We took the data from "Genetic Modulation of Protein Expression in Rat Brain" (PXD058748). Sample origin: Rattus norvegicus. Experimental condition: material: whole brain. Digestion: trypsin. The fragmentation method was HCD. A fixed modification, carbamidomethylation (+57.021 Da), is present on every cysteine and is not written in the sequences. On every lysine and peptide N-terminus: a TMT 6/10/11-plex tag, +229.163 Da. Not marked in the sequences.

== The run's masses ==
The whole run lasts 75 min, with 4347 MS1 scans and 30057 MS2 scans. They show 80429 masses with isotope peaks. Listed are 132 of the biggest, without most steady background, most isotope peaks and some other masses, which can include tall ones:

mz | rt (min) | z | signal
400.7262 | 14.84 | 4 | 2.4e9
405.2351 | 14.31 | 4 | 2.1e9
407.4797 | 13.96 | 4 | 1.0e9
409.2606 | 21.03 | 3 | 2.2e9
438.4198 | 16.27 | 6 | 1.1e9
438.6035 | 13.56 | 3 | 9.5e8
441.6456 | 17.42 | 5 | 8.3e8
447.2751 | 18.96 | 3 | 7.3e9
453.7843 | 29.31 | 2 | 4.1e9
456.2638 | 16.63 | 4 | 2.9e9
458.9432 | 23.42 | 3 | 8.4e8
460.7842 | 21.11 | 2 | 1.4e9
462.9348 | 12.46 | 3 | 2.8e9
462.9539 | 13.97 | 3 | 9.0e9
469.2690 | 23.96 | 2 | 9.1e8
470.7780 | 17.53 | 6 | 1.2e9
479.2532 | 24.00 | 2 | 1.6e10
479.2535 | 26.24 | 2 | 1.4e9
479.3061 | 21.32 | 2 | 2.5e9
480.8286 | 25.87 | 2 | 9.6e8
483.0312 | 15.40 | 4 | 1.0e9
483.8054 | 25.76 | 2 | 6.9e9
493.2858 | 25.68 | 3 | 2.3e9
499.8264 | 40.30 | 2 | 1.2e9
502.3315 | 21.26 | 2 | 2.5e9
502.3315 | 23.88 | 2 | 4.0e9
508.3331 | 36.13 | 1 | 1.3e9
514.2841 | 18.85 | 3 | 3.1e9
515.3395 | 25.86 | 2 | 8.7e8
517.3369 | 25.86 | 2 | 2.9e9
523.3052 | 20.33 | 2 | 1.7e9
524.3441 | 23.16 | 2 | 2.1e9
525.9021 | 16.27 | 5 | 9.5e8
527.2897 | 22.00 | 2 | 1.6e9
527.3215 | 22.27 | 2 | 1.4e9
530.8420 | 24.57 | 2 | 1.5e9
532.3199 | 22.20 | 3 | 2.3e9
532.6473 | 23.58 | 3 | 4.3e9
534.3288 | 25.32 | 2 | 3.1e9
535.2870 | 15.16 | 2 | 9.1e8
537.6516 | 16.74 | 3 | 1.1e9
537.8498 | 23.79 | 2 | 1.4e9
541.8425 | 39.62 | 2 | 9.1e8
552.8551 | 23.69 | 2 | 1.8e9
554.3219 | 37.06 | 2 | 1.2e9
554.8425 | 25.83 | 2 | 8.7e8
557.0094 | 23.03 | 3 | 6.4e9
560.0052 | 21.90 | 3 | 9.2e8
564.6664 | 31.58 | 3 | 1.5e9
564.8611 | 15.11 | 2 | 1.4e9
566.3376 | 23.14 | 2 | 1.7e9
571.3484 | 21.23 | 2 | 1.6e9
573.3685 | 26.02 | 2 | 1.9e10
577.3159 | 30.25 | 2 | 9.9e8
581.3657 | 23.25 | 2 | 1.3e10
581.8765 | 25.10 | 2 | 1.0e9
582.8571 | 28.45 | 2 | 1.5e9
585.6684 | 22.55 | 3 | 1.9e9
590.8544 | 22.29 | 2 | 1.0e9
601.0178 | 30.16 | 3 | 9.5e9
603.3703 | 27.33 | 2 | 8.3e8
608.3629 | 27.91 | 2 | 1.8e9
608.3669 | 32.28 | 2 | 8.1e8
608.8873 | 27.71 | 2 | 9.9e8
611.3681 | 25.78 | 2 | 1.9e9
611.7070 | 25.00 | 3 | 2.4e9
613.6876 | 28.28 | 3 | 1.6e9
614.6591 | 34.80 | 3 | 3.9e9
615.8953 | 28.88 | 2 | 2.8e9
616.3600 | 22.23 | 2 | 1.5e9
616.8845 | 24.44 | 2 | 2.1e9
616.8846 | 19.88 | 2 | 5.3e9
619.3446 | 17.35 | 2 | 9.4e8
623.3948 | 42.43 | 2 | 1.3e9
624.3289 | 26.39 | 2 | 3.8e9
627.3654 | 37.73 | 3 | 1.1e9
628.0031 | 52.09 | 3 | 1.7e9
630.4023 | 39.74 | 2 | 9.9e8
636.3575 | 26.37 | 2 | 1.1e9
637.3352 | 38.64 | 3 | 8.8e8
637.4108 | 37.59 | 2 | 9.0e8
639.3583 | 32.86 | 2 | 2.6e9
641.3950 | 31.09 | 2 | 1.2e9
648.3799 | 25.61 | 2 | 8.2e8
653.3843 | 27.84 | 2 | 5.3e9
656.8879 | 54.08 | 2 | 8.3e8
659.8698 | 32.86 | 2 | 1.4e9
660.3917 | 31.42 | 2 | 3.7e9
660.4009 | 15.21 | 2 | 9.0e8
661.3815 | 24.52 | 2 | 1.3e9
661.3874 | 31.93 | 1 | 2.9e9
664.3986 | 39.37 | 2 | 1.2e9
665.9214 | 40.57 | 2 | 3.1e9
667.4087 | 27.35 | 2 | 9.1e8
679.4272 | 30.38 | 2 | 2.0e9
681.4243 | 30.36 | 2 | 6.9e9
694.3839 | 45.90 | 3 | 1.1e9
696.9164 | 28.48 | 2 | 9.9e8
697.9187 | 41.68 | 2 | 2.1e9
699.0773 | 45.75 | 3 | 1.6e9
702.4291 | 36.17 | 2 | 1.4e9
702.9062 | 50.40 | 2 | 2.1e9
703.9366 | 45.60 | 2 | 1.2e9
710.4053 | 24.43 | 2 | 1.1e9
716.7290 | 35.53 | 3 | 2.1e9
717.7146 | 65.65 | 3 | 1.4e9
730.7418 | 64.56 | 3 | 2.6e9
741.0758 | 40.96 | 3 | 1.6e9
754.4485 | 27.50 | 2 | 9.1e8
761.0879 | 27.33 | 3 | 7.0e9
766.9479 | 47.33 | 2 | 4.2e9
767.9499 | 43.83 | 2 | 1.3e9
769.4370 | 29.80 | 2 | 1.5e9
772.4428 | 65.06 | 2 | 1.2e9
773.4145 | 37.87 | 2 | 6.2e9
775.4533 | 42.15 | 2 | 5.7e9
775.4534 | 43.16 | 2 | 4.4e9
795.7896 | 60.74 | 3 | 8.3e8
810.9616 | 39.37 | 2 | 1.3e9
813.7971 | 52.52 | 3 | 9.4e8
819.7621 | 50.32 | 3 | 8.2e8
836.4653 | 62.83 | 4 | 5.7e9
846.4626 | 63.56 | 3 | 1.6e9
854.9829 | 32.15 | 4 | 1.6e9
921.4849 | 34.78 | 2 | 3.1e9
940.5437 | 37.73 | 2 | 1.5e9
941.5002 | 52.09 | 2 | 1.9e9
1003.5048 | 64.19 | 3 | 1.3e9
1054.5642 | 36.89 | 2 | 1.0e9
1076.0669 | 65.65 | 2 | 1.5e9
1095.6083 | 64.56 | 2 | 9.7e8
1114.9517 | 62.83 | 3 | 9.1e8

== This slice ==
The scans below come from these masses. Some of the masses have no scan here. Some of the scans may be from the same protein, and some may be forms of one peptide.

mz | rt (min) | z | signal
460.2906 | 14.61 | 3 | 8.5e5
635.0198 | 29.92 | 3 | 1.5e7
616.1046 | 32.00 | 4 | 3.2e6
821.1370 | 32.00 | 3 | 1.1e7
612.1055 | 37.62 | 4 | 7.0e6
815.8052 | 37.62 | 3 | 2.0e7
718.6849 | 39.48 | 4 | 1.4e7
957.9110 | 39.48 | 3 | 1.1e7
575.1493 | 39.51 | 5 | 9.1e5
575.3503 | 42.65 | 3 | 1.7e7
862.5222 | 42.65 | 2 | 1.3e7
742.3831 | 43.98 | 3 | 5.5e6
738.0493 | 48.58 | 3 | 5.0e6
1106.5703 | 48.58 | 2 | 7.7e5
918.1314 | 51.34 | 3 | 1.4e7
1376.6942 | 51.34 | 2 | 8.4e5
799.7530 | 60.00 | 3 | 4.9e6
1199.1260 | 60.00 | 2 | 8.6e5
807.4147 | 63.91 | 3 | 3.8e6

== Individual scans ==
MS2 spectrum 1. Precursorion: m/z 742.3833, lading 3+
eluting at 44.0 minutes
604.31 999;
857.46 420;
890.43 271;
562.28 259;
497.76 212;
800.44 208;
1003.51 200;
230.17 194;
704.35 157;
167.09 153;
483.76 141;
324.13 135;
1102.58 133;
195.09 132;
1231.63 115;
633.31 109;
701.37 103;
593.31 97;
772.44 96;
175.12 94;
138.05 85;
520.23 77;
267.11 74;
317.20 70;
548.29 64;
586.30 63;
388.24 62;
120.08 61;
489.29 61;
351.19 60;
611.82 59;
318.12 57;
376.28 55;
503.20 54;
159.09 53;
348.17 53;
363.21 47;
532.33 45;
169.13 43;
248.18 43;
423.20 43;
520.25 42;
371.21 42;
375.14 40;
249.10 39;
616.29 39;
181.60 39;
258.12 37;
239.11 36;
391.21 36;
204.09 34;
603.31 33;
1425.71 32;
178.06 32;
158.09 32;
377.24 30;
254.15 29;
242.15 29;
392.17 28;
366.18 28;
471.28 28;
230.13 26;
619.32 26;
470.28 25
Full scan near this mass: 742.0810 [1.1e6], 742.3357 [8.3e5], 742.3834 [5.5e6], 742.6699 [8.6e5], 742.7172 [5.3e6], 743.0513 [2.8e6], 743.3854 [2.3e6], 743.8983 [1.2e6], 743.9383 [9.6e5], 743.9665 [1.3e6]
Marked peaks:
  158.09 y1-NH3
  159.09 immonium W
  167.09 GH-CO internal
  175.12 y1
  195.09 GH internal
  230.13 WA-CO internal
  230.17 cleaved tag
  239.11 HE-CO internal
  242.15 ALG internal
  249.10 HE-H2O internal
  254.15 PVG internal
  258.12 WA internal
  267.11 HE internal
  317.20 b1
  318.12 y2-NH3
  324.13 GHE internal
  348.17 HEV-H2O internal
  366.18 HEV internal
  371.21 IWA internal
  375.14 y3-NH3
  388.24 b2
  391.21 PVGH internal
  392.17 y3
  423.20 VGHE internal
  470.28 VIWA internal
  471.28 b3-H2O
  489.29 b3
  497.76 b8 2+
  503.20 y5-NH3
  520.23 y5
  520.25 PVGHE internal
  562.28 b9 2+
  586.30 b4-H2O
  604.31 b4
  611.82 b10 2+
  616.29 y6-NH3
  619.32 PVGHEV internal
  633.31 y6
  701.37 b5
  704.35 y7
  772.44 a6
  800.44 b6
  857.46 b7
  890.43 y8
  1003.51 y9
  1102.58 y10
  1231.63 y11
  1425.71 y13
Possible peptides:
- SATDPVGHEVIWALGAGCR: near certain, 99%

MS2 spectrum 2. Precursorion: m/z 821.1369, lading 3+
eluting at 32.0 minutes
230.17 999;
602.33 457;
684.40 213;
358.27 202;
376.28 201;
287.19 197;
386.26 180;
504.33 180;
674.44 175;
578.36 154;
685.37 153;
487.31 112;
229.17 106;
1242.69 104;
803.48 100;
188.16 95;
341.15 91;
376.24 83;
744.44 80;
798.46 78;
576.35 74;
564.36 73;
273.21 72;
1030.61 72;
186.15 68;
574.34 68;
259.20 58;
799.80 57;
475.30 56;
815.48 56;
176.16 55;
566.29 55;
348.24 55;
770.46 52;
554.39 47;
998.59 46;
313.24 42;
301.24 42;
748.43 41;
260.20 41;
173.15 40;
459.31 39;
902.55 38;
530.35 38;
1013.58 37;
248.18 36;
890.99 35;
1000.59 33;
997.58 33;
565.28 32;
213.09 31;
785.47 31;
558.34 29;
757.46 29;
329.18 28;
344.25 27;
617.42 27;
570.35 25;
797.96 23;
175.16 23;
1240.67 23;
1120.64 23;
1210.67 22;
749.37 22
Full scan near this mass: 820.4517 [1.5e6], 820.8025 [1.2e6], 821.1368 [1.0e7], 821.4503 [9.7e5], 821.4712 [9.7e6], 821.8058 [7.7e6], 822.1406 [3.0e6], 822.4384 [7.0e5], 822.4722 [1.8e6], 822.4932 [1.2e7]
Marked peaks:
  230.17 cleaved tag
  259.20 a1
  287.19 b1
  341.15 PDQ internal
  358.27 a2
  376.28 y1
  386.26 b2
  459.31 a3
  487.31 b3
  504.33 y2
  570.35 KPD internal
  574.34 a4
  602.33 b4
  617.42 y3
  674.44 y4
  685.37 b5-CH4SO
  749.37 b5
  785.47 y5-H2O
  798.46 b6-CH4SO
  799.80 prec-CH4SO 3+
  803.48 y5
  902.55 y6
  1013.58 y7-NH3
  1030.61 y7
  1242.69 y9
Possible peptides:
- GVTDM(ox)IKPDQVEGIQK: near certain, 99%

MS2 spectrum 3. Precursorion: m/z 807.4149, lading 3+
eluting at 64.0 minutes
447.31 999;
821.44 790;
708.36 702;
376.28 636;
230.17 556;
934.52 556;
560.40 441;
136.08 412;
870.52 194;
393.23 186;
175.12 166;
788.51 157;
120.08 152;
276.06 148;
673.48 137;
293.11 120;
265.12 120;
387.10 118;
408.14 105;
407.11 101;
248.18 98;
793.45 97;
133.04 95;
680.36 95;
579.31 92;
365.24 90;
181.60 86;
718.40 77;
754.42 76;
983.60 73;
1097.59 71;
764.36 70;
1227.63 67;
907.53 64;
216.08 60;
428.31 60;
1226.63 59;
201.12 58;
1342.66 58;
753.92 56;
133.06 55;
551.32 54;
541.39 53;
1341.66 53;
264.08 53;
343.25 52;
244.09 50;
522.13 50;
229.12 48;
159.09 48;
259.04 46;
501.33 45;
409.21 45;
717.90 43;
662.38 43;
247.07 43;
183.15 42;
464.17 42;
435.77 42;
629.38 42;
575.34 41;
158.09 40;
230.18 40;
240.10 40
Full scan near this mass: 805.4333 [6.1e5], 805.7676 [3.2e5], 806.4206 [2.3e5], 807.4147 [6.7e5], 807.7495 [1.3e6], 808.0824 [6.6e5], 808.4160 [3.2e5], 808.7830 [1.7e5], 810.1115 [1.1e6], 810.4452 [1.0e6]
Marked peaks:
  133.04 immonium C(cam)
  136.08 immonium Y
  159.09 immonium W
  201.12 DL-CO internal
  229.12 DL internal
  230.17 cleaved tag
  247.07 MD internal
  265.12 YE-CO internal
  276.06 DC internal
  293.11 YE internal
  365.24 a1
  376.28 y1
  393.23 b1
  407.11 DCM internal
  408.14 YED internal
  447.31 y2
  522.13 DCMD internal
  551.32 a2
  560.40 y3
  579.31 b2
  673.48 y4
  680.36 a3
  708.36 b3
  788.51 y5
  793.45 a4
  821.44 b4
  934.52 b5
  1097.59 b6
  1226.63 b7
  1227.63 b7 iso1
  1341.66 b8
  1342.66 b8 iso1
Possible peptides:
- YWELIYEDCMDLIAK: near certain, 99%

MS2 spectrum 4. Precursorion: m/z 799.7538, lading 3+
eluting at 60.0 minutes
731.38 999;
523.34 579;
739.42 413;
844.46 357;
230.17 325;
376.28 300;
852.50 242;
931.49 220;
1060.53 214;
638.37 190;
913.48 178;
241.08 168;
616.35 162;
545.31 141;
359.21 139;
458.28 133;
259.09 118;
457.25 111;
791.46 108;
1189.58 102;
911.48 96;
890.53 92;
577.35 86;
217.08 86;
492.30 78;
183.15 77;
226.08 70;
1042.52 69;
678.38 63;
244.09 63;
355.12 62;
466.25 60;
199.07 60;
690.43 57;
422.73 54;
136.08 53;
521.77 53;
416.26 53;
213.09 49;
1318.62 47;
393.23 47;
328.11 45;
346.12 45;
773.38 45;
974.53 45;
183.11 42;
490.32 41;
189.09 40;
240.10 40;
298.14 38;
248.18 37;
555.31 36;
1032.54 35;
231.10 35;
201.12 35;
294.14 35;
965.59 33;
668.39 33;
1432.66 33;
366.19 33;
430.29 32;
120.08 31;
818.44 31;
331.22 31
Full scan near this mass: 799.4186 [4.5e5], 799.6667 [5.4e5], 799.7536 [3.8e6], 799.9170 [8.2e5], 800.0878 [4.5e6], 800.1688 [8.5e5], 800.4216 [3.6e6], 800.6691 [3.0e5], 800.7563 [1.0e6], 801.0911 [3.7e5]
Marked peaks:
  120.08 immonium F
  183.11 LS-H2O internal
  189.09 SE-CO internal
  199.07 SE-H2O internal
  201.12 LS internal
  217.08 SE internal
  226.08 EN-H2O internal
  230.17 cleaved tag
  231.10 EE-CO internal
  241.08 EE-H2O internal
  244.09 EN internal
  259.09 EE internal
  328.11 SEE-H2O internal
  331.22 a1
  346.12 SEE internal
  359.21 b1
  376.28 y1
  430.29 a2
  458.28 b2
  523.34 y2
  545.31 b3
  616.35 b4
  638.37 y3
  731.38 b5
  739.42 y4
  844.46 b6
  852.50 y5
  913.48 b7-H2O
  931.49 b7
  965.59 y6
  1032.54 a8
  1042.52 b8-H2O
  1060.53 b8
  1189.58 b9
  1318.62 b10
  1432.66 b11
Possible peptides:
- EVSADLSEEENLLTDFK: near certain, 99%

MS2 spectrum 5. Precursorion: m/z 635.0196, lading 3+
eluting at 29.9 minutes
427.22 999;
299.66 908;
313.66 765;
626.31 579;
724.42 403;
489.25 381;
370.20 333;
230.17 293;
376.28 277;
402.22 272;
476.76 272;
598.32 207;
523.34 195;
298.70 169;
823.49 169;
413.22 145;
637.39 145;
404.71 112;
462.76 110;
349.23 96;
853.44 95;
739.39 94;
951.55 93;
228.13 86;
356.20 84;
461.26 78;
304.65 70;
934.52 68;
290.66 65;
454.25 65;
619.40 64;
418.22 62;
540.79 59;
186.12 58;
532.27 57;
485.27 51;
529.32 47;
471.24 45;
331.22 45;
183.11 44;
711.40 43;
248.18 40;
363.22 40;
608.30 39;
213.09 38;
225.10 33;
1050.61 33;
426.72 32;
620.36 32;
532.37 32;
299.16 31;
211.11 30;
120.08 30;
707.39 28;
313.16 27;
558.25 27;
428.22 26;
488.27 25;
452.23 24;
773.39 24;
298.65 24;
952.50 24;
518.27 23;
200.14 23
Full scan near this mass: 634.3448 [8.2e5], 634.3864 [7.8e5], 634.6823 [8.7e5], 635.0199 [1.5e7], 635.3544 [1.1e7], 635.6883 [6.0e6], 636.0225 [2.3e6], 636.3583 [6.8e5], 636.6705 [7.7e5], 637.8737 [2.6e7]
Marked peaks:
  120.08 immonium F
  200.14 LN-CO internal
  225.10 SH internal
  228.13 LN internal
  230.17 cleaved tag
  304.65 b4-H2O 2+
  313.66 b4 2+
  370.20 b5 2+
  376.28 y1
  402.22 b2
  418.22 b6-H2O 2+
  427.22 b6 2+
  452.23 SHLN internal
  461.26 a3
  471.24 b3-H2O
  476.76 b7 2+
  489.25 b3
  523.34 y2
  532.27 b8-NH3 2+
  540.79 b8 2+
  598.32 a4
  608.30 b4-H2O
  620.36 y3-NH3
  626.31 b4
  637.39 y3
  707.39 y4-NH3
  711.40 a5
  724.42 y4
  739.39 b5
  823.49 y5
  853.44 b6
  934.52 y6-NH3
  951.55 y6
  952.50 b7
  1050.61 y7
Possible peptides:
- GDSHLNVQVSNFK: near certain, 99%

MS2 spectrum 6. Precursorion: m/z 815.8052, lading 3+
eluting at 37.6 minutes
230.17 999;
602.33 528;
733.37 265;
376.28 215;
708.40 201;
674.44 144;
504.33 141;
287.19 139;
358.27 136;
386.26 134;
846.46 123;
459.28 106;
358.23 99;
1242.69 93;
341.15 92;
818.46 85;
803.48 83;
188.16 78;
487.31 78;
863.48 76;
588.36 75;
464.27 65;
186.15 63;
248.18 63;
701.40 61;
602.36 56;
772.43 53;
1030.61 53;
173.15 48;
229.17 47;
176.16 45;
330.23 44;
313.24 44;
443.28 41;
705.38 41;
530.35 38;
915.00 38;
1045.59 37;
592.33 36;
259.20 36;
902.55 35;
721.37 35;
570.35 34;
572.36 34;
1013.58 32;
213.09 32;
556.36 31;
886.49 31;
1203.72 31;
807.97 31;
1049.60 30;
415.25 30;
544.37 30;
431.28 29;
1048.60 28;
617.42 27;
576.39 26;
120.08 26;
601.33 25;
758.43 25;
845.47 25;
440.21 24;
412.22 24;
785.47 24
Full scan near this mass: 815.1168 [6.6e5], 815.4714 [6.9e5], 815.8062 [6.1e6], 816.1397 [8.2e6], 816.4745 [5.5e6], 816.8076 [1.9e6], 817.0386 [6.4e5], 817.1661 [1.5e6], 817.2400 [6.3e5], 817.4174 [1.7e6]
Compared with scan 2, this peptide measures about 16.00 Da lighter. Shared peaks include scan 2's y1, y2, y3, y4, y5, y6, y7 and y9. Moved by the same mass: that scan's b5 to 733.37.
Marked peaks:
  213.09 PD internal
  230.17 cleaved tag
  259.20 a1
  287.19 b1
  341.15 PDQ internal
  358.27 a2
  376.28 y1
  386.26 b2
  440.21 PDQV internal
  487.31 b3
  504.33 y2
  570.35 KPD internal
  602.33 b4
  602.36 b7 2+
  617.42 y3
  674.44 y4
  705.38 a5
  708.40 b9 2+
  733.37 b5
  772.43 b10 2+
  785.47 y5-H2O
  803.48 y5
  818.46 a6
  846.46 b6
  886.49 b12 2+
  902.55 y6
  915.00 b13 2+
  1013.58 y7-NH3
  1030.61 y7
  1203.72 b7
  1242.69 y9
Possible peptides:
- GVTDMIKPDQVEGIQK: near certain, 99%

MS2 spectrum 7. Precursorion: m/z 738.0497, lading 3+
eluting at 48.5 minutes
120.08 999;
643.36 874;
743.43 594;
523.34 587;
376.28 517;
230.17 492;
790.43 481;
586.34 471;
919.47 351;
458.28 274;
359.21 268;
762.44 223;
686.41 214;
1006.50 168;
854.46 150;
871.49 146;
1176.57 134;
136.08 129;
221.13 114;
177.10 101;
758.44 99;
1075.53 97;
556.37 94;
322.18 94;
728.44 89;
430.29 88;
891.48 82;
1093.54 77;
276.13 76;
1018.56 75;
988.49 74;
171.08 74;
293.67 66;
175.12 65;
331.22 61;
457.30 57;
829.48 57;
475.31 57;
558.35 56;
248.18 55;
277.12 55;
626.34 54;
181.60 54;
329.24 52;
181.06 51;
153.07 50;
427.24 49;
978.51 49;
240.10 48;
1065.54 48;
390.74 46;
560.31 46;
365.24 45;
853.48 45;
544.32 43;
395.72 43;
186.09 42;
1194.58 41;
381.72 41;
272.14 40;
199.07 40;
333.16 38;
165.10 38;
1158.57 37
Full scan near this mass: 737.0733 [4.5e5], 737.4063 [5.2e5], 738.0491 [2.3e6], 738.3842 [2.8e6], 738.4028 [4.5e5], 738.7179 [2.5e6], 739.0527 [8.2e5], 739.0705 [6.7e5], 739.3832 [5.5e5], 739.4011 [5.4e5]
Marked peaks:
  120.08 immonium F
  136.08 immonium Y
  186.09 QG internal
  230.17 cleaved tag
  276.13 FQ internal
  277.12 FE internal
  331.22 a1
  333.16 QGF internal
  359.21 b1
  376.28 y1
  430.29 a2
  458.28 b2
  523.34 y2
  558.35 a3
  560.31 y7 2+
  586.34 b3
  626.34 b4-NH3
  643.36 b4
  686.41 y3
  743.43 y4
  762.44 a5
  790.43 b5
  854.46 y5-NH3
  871.49 y5
  891.48 a6
  919.47 b6
  978.51 a7
  988.49 b7-H2O
  1006.50 b7
  1018.56 y6
  1065.54 a8
  1075.53 b8-H2O
  1093.54 b8
  1176.57 b9-H2O
  1194.58 b9
Possible peptides:
- EVQGFESSTFQGYFK: near certain, 99%

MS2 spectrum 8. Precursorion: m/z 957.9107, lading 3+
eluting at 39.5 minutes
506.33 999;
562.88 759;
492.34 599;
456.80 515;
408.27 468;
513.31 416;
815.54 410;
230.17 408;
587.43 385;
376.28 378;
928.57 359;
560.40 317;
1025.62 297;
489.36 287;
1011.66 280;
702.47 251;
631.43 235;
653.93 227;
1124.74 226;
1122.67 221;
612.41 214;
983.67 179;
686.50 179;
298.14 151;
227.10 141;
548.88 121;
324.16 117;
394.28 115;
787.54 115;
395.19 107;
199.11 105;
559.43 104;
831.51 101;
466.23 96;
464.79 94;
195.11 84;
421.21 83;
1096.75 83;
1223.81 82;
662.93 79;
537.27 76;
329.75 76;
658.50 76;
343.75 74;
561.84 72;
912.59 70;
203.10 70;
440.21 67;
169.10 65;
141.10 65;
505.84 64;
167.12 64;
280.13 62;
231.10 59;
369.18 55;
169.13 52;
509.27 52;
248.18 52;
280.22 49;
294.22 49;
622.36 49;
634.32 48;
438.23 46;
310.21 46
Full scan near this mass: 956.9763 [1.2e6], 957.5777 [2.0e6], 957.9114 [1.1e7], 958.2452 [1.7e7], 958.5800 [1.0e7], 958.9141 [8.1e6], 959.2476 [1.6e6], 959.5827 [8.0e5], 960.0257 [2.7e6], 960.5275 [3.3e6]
Marked peaks:
  141.10 PA-CO internal
  167.12 PP-CO internal
  169.10 PA internal
  195.11 PP internal
  199.11 EP-CO internal
  203.10 TE-CO internal
  227.10 EP internal
  230.17 cleaved tag
  231.10 TE internal
  280.13 PEA-H2O internal
  294.22 b1 2+
  298.14 PEA internal
  310.21 PVL internal
  324.16 PPE internal
  343.75 b2 2+
  369.18 PEAA internal
  376.28 y1
  395.19 PPEA internal
  408.27 b3 2+
  421.21 PPPE internal
  440.21 PEAAA internal
  456.80 b4 2+
  464.79 y7 2+
  466.23 PPEAA internal
  489.36 y2
  506.33 b5 2+
  513.31 y8 2+
  537.27 PPEAAA internal
  559.43 a1
  560.40 y3
  561.84 y9 2+
  562.88 b6 2+
  587.43 b1
  612.41 b7 2+
  631.43 y4
  653.93 b8-H2O 2+
  658.50 a2
  662.93 b8 2+
  686.50 b2
  702.47 y5
  787.54 a3
  815.54 b3
  831.51 y6
  912.59 b4
  928.57 y7
  983.67 a5
  1011.66 b5
  1025.62 y8
  1096.75 a6
  1122.67 y9
  1124.74 b6
  1223.81 b7
Possible peptides:
- KVEPVLVTEQPAPPPEAAALK: near certain, 99%

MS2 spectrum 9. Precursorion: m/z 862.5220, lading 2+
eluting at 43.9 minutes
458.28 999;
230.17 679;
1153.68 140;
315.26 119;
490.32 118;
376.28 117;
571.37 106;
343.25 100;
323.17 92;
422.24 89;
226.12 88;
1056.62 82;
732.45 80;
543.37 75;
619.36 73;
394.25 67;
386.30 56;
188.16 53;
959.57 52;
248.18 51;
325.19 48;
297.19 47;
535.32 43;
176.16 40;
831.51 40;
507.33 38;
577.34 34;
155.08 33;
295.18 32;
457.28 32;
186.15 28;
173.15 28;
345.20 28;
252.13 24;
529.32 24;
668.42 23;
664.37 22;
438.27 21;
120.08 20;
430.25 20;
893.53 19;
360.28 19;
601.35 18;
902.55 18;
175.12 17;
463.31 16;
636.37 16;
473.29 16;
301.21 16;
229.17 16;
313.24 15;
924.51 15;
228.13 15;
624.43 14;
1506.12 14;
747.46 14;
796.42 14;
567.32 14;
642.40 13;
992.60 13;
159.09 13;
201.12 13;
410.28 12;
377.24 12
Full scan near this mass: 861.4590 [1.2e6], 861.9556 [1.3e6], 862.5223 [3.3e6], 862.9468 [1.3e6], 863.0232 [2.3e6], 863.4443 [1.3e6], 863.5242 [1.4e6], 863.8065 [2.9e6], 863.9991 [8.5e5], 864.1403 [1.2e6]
Marked peaks:
  155.08 PG internal
  226.12 PGA internal
  228.13 GAV internal
  230.17 cleaved tag
  252.13 PPG internal
  315.26 a1
  323.17 PPGA internal
  325.19 PGAV internal
  343.25 b1
  376.28 y1
  422.24 PPGAV internal
  438.27 PGAVL internal
  458.28 b2
  473.29 y2-NH3
  490.32 y2
  535.32 PPGAVL internal
  543.37 a3
  567.32 PGAVLE internal
  571.37 b3
  577.34 y9 2+
  601.35 y3-H2O
  619.36 y3
  668.42 b4
  732.45 y4
  747.46 b5-H2O
  831.51 y5
  893.53 b7
  902.55 y6
  959.57 y7
  992.60 b8
  1056.62 y8
  1153.68 y9
Possible peptides:
- IDIPPGAVLENK: near certain, 99%

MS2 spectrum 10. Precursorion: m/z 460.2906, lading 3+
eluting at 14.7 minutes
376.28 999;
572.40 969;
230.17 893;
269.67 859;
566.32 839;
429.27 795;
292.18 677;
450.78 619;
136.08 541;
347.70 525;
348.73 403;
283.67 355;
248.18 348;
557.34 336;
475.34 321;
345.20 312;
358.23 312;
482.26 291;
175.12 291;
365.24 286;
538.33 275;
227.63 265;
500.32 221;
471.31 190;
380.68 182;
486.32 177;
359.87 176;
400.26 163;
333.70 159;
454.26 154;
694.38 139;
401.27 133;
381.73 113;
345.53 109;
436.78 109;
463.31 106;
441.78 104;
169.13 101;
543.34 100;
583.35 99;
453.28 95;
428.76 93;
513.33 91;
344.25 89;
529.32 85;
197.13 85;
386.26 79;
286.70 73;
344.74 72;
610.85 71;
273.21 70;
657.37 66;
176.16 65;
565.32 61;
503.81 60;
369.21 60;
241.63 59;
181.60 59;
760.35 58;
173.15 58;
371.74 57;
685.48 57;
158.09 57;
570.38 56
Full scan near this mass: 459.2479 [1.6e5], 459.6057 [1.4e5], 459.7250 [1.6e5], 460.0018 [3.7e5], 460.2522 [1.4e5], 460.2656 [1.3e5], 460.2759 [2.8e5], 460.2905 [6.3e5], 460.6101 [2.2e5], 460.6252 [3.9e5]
Marked peaks:
  230.17 cleaved tag
  283.67 b3 2+
  286.70 y3 2+
  347.70 b4 2+
  358.23 b1
  376.28 y1
  401.27 a2
  429.27 b2
  475.34 y2
  538.33 a3
  566.32 b3
  572.40 y3
  685.48 y4
  694.38 b4
Possible peptides:
- QAHQIPVK: near certain, 99%

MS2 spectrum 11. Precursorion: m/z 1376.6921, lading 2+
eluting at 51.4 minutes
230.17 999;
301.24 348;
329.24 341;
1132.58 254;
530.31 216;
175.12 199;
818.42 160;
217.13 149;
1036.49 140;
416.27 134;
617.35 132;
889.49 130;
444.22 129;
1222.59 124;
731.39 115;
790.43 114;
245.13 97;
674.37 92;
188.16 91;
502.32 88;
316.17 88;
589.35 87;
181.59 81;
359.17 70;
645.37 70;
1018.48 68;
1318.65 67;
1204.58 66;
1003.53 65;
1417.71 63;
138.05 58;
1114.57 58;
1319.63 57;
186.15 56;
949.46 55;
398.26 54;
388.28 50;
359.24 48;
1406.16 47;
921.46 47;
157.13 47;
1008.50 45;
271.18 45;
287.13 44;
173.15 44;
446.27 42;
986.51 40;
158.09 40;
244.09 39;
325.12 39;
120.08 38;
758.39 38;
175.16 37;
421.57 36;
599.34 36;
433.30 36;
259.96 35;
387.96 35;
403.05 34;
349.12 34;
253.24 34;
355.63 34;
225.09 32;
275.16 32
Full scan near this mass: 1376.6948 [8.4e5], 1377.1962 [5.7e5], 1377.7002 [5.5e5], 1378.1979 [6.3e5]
Marked peaks:
  120.08 immonium F
  158.09 y1-NH3
  175.12 y1
  217.13 PF-CO internal
  230.17 cleaved tag
  244.09 EN internal
  245.13 PF internal
  271.18 y2-NH3
  287.13 AQS internal
  301.24 a1
  316.17 PFA internal
  329.24 b1
  359.17 NPF internal
  359.24 y3
  388.28 a2
  398.26 b2-H2O
  416.27 b2
  444.22 PFAQ internal
  446.27 y4
  502.32 a3
  530.31 b3
  589.35 a4
  599.34 b4-H2O
  617.35 b4
  645.37 y6
  674.37 b5
  731.39 b6
  790.43 a7
  818.42 b7
  889.49 y8
  921.46 a8
  949.46 b8
  986.51 y9-NH3
  1003.53 y9
  1008.50 a9
  1018.48 b9-H2O
  1036.49 b9
  1114.57 y10-H2O
  1132.58 y10
  1204.58 b11-H2O
  1222.59 b11
  1417.71 y13
Possible peptides:
- VSNSGGSMSVSLVADENPFAQSALR: near certain, 99%

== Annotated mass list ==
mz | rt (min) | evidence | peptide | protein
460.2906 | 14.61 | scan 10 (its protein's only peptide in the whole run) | QAHQIPVK | Nek1 (rests on one peptide)
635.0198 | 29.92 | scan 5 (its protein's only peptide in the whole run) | GDSHLNVQVSNFK | Mtdh (rests on one peptide)
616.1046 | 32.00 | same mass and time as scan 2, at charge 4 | GVTDM(ox)IKPDQVEGIQK | Ktn1
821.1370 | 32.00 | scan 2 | GVTDM(ox)IKPDQVEGIQK | Ktn1
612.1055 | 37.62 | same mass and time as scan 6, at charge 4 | GVTDMIKPDQVEGIQK | Ktn1
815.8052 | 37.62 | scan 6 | GVTDMIKPDQVEGIQK | Ktn1
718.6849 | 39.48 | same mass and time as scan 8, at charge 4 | KVEPVLVTEQPAPPPEAAALK | Ktn1
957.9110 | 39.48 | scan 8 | KVEPVLVTEQPAPPPEAAALK | Ktn1
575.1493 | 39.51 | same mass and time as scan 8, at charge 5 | KVEPVLVTEQPAPPPEAAALK | Ktn1
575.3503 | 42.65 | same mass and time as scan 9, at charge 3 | IDIPPGAVLENK | Ugp2
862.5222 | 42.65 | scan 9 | IDIPPGAVLENK | Ugp2
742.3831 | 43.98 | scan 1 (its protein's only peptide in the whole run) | SATDPVGHEVIWALGAGCR | Fbxo41 (rests on one peptide)
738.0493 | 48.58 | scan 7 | EVQGFESSTFQGYFK | Gsn
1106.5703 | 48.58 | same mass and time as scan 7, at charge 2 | EVQGFESSTFQGYFK | Gsn
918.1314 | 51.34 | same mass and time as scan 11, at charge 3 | VSNSGGSMSVSLVADENPFAQSALR | Gsn
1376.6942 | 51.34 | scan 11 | VSNSGGSMSVSLVADENPFAQSALR | Gsn
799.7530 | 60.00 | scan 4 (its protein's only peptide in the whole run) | EVSADLSEEENLLTDFK | Ptprz1 (rests on one peptide)
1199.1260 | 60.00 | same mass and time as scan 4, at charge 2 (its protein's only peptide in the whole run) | EVSADLSEEENLLTDFK | Ptprz1 (rests on one peptide)
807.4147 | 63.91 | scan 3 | YWELIYEDCMDLIAK | Cs

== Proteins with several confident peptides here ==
- Scans 2, 6 and 8: 2 peptides of Kinectin 1 (Ktn1, A0A8I6A4W2). These scans cover residues 142-162 and 252-267 of its 1325 residues.
- Scans 7 and 11: 2 peptides of Gelsolin (Gsn, Q68FP1). These scans cover residues 146-160 and 301-325 of its 780 residues.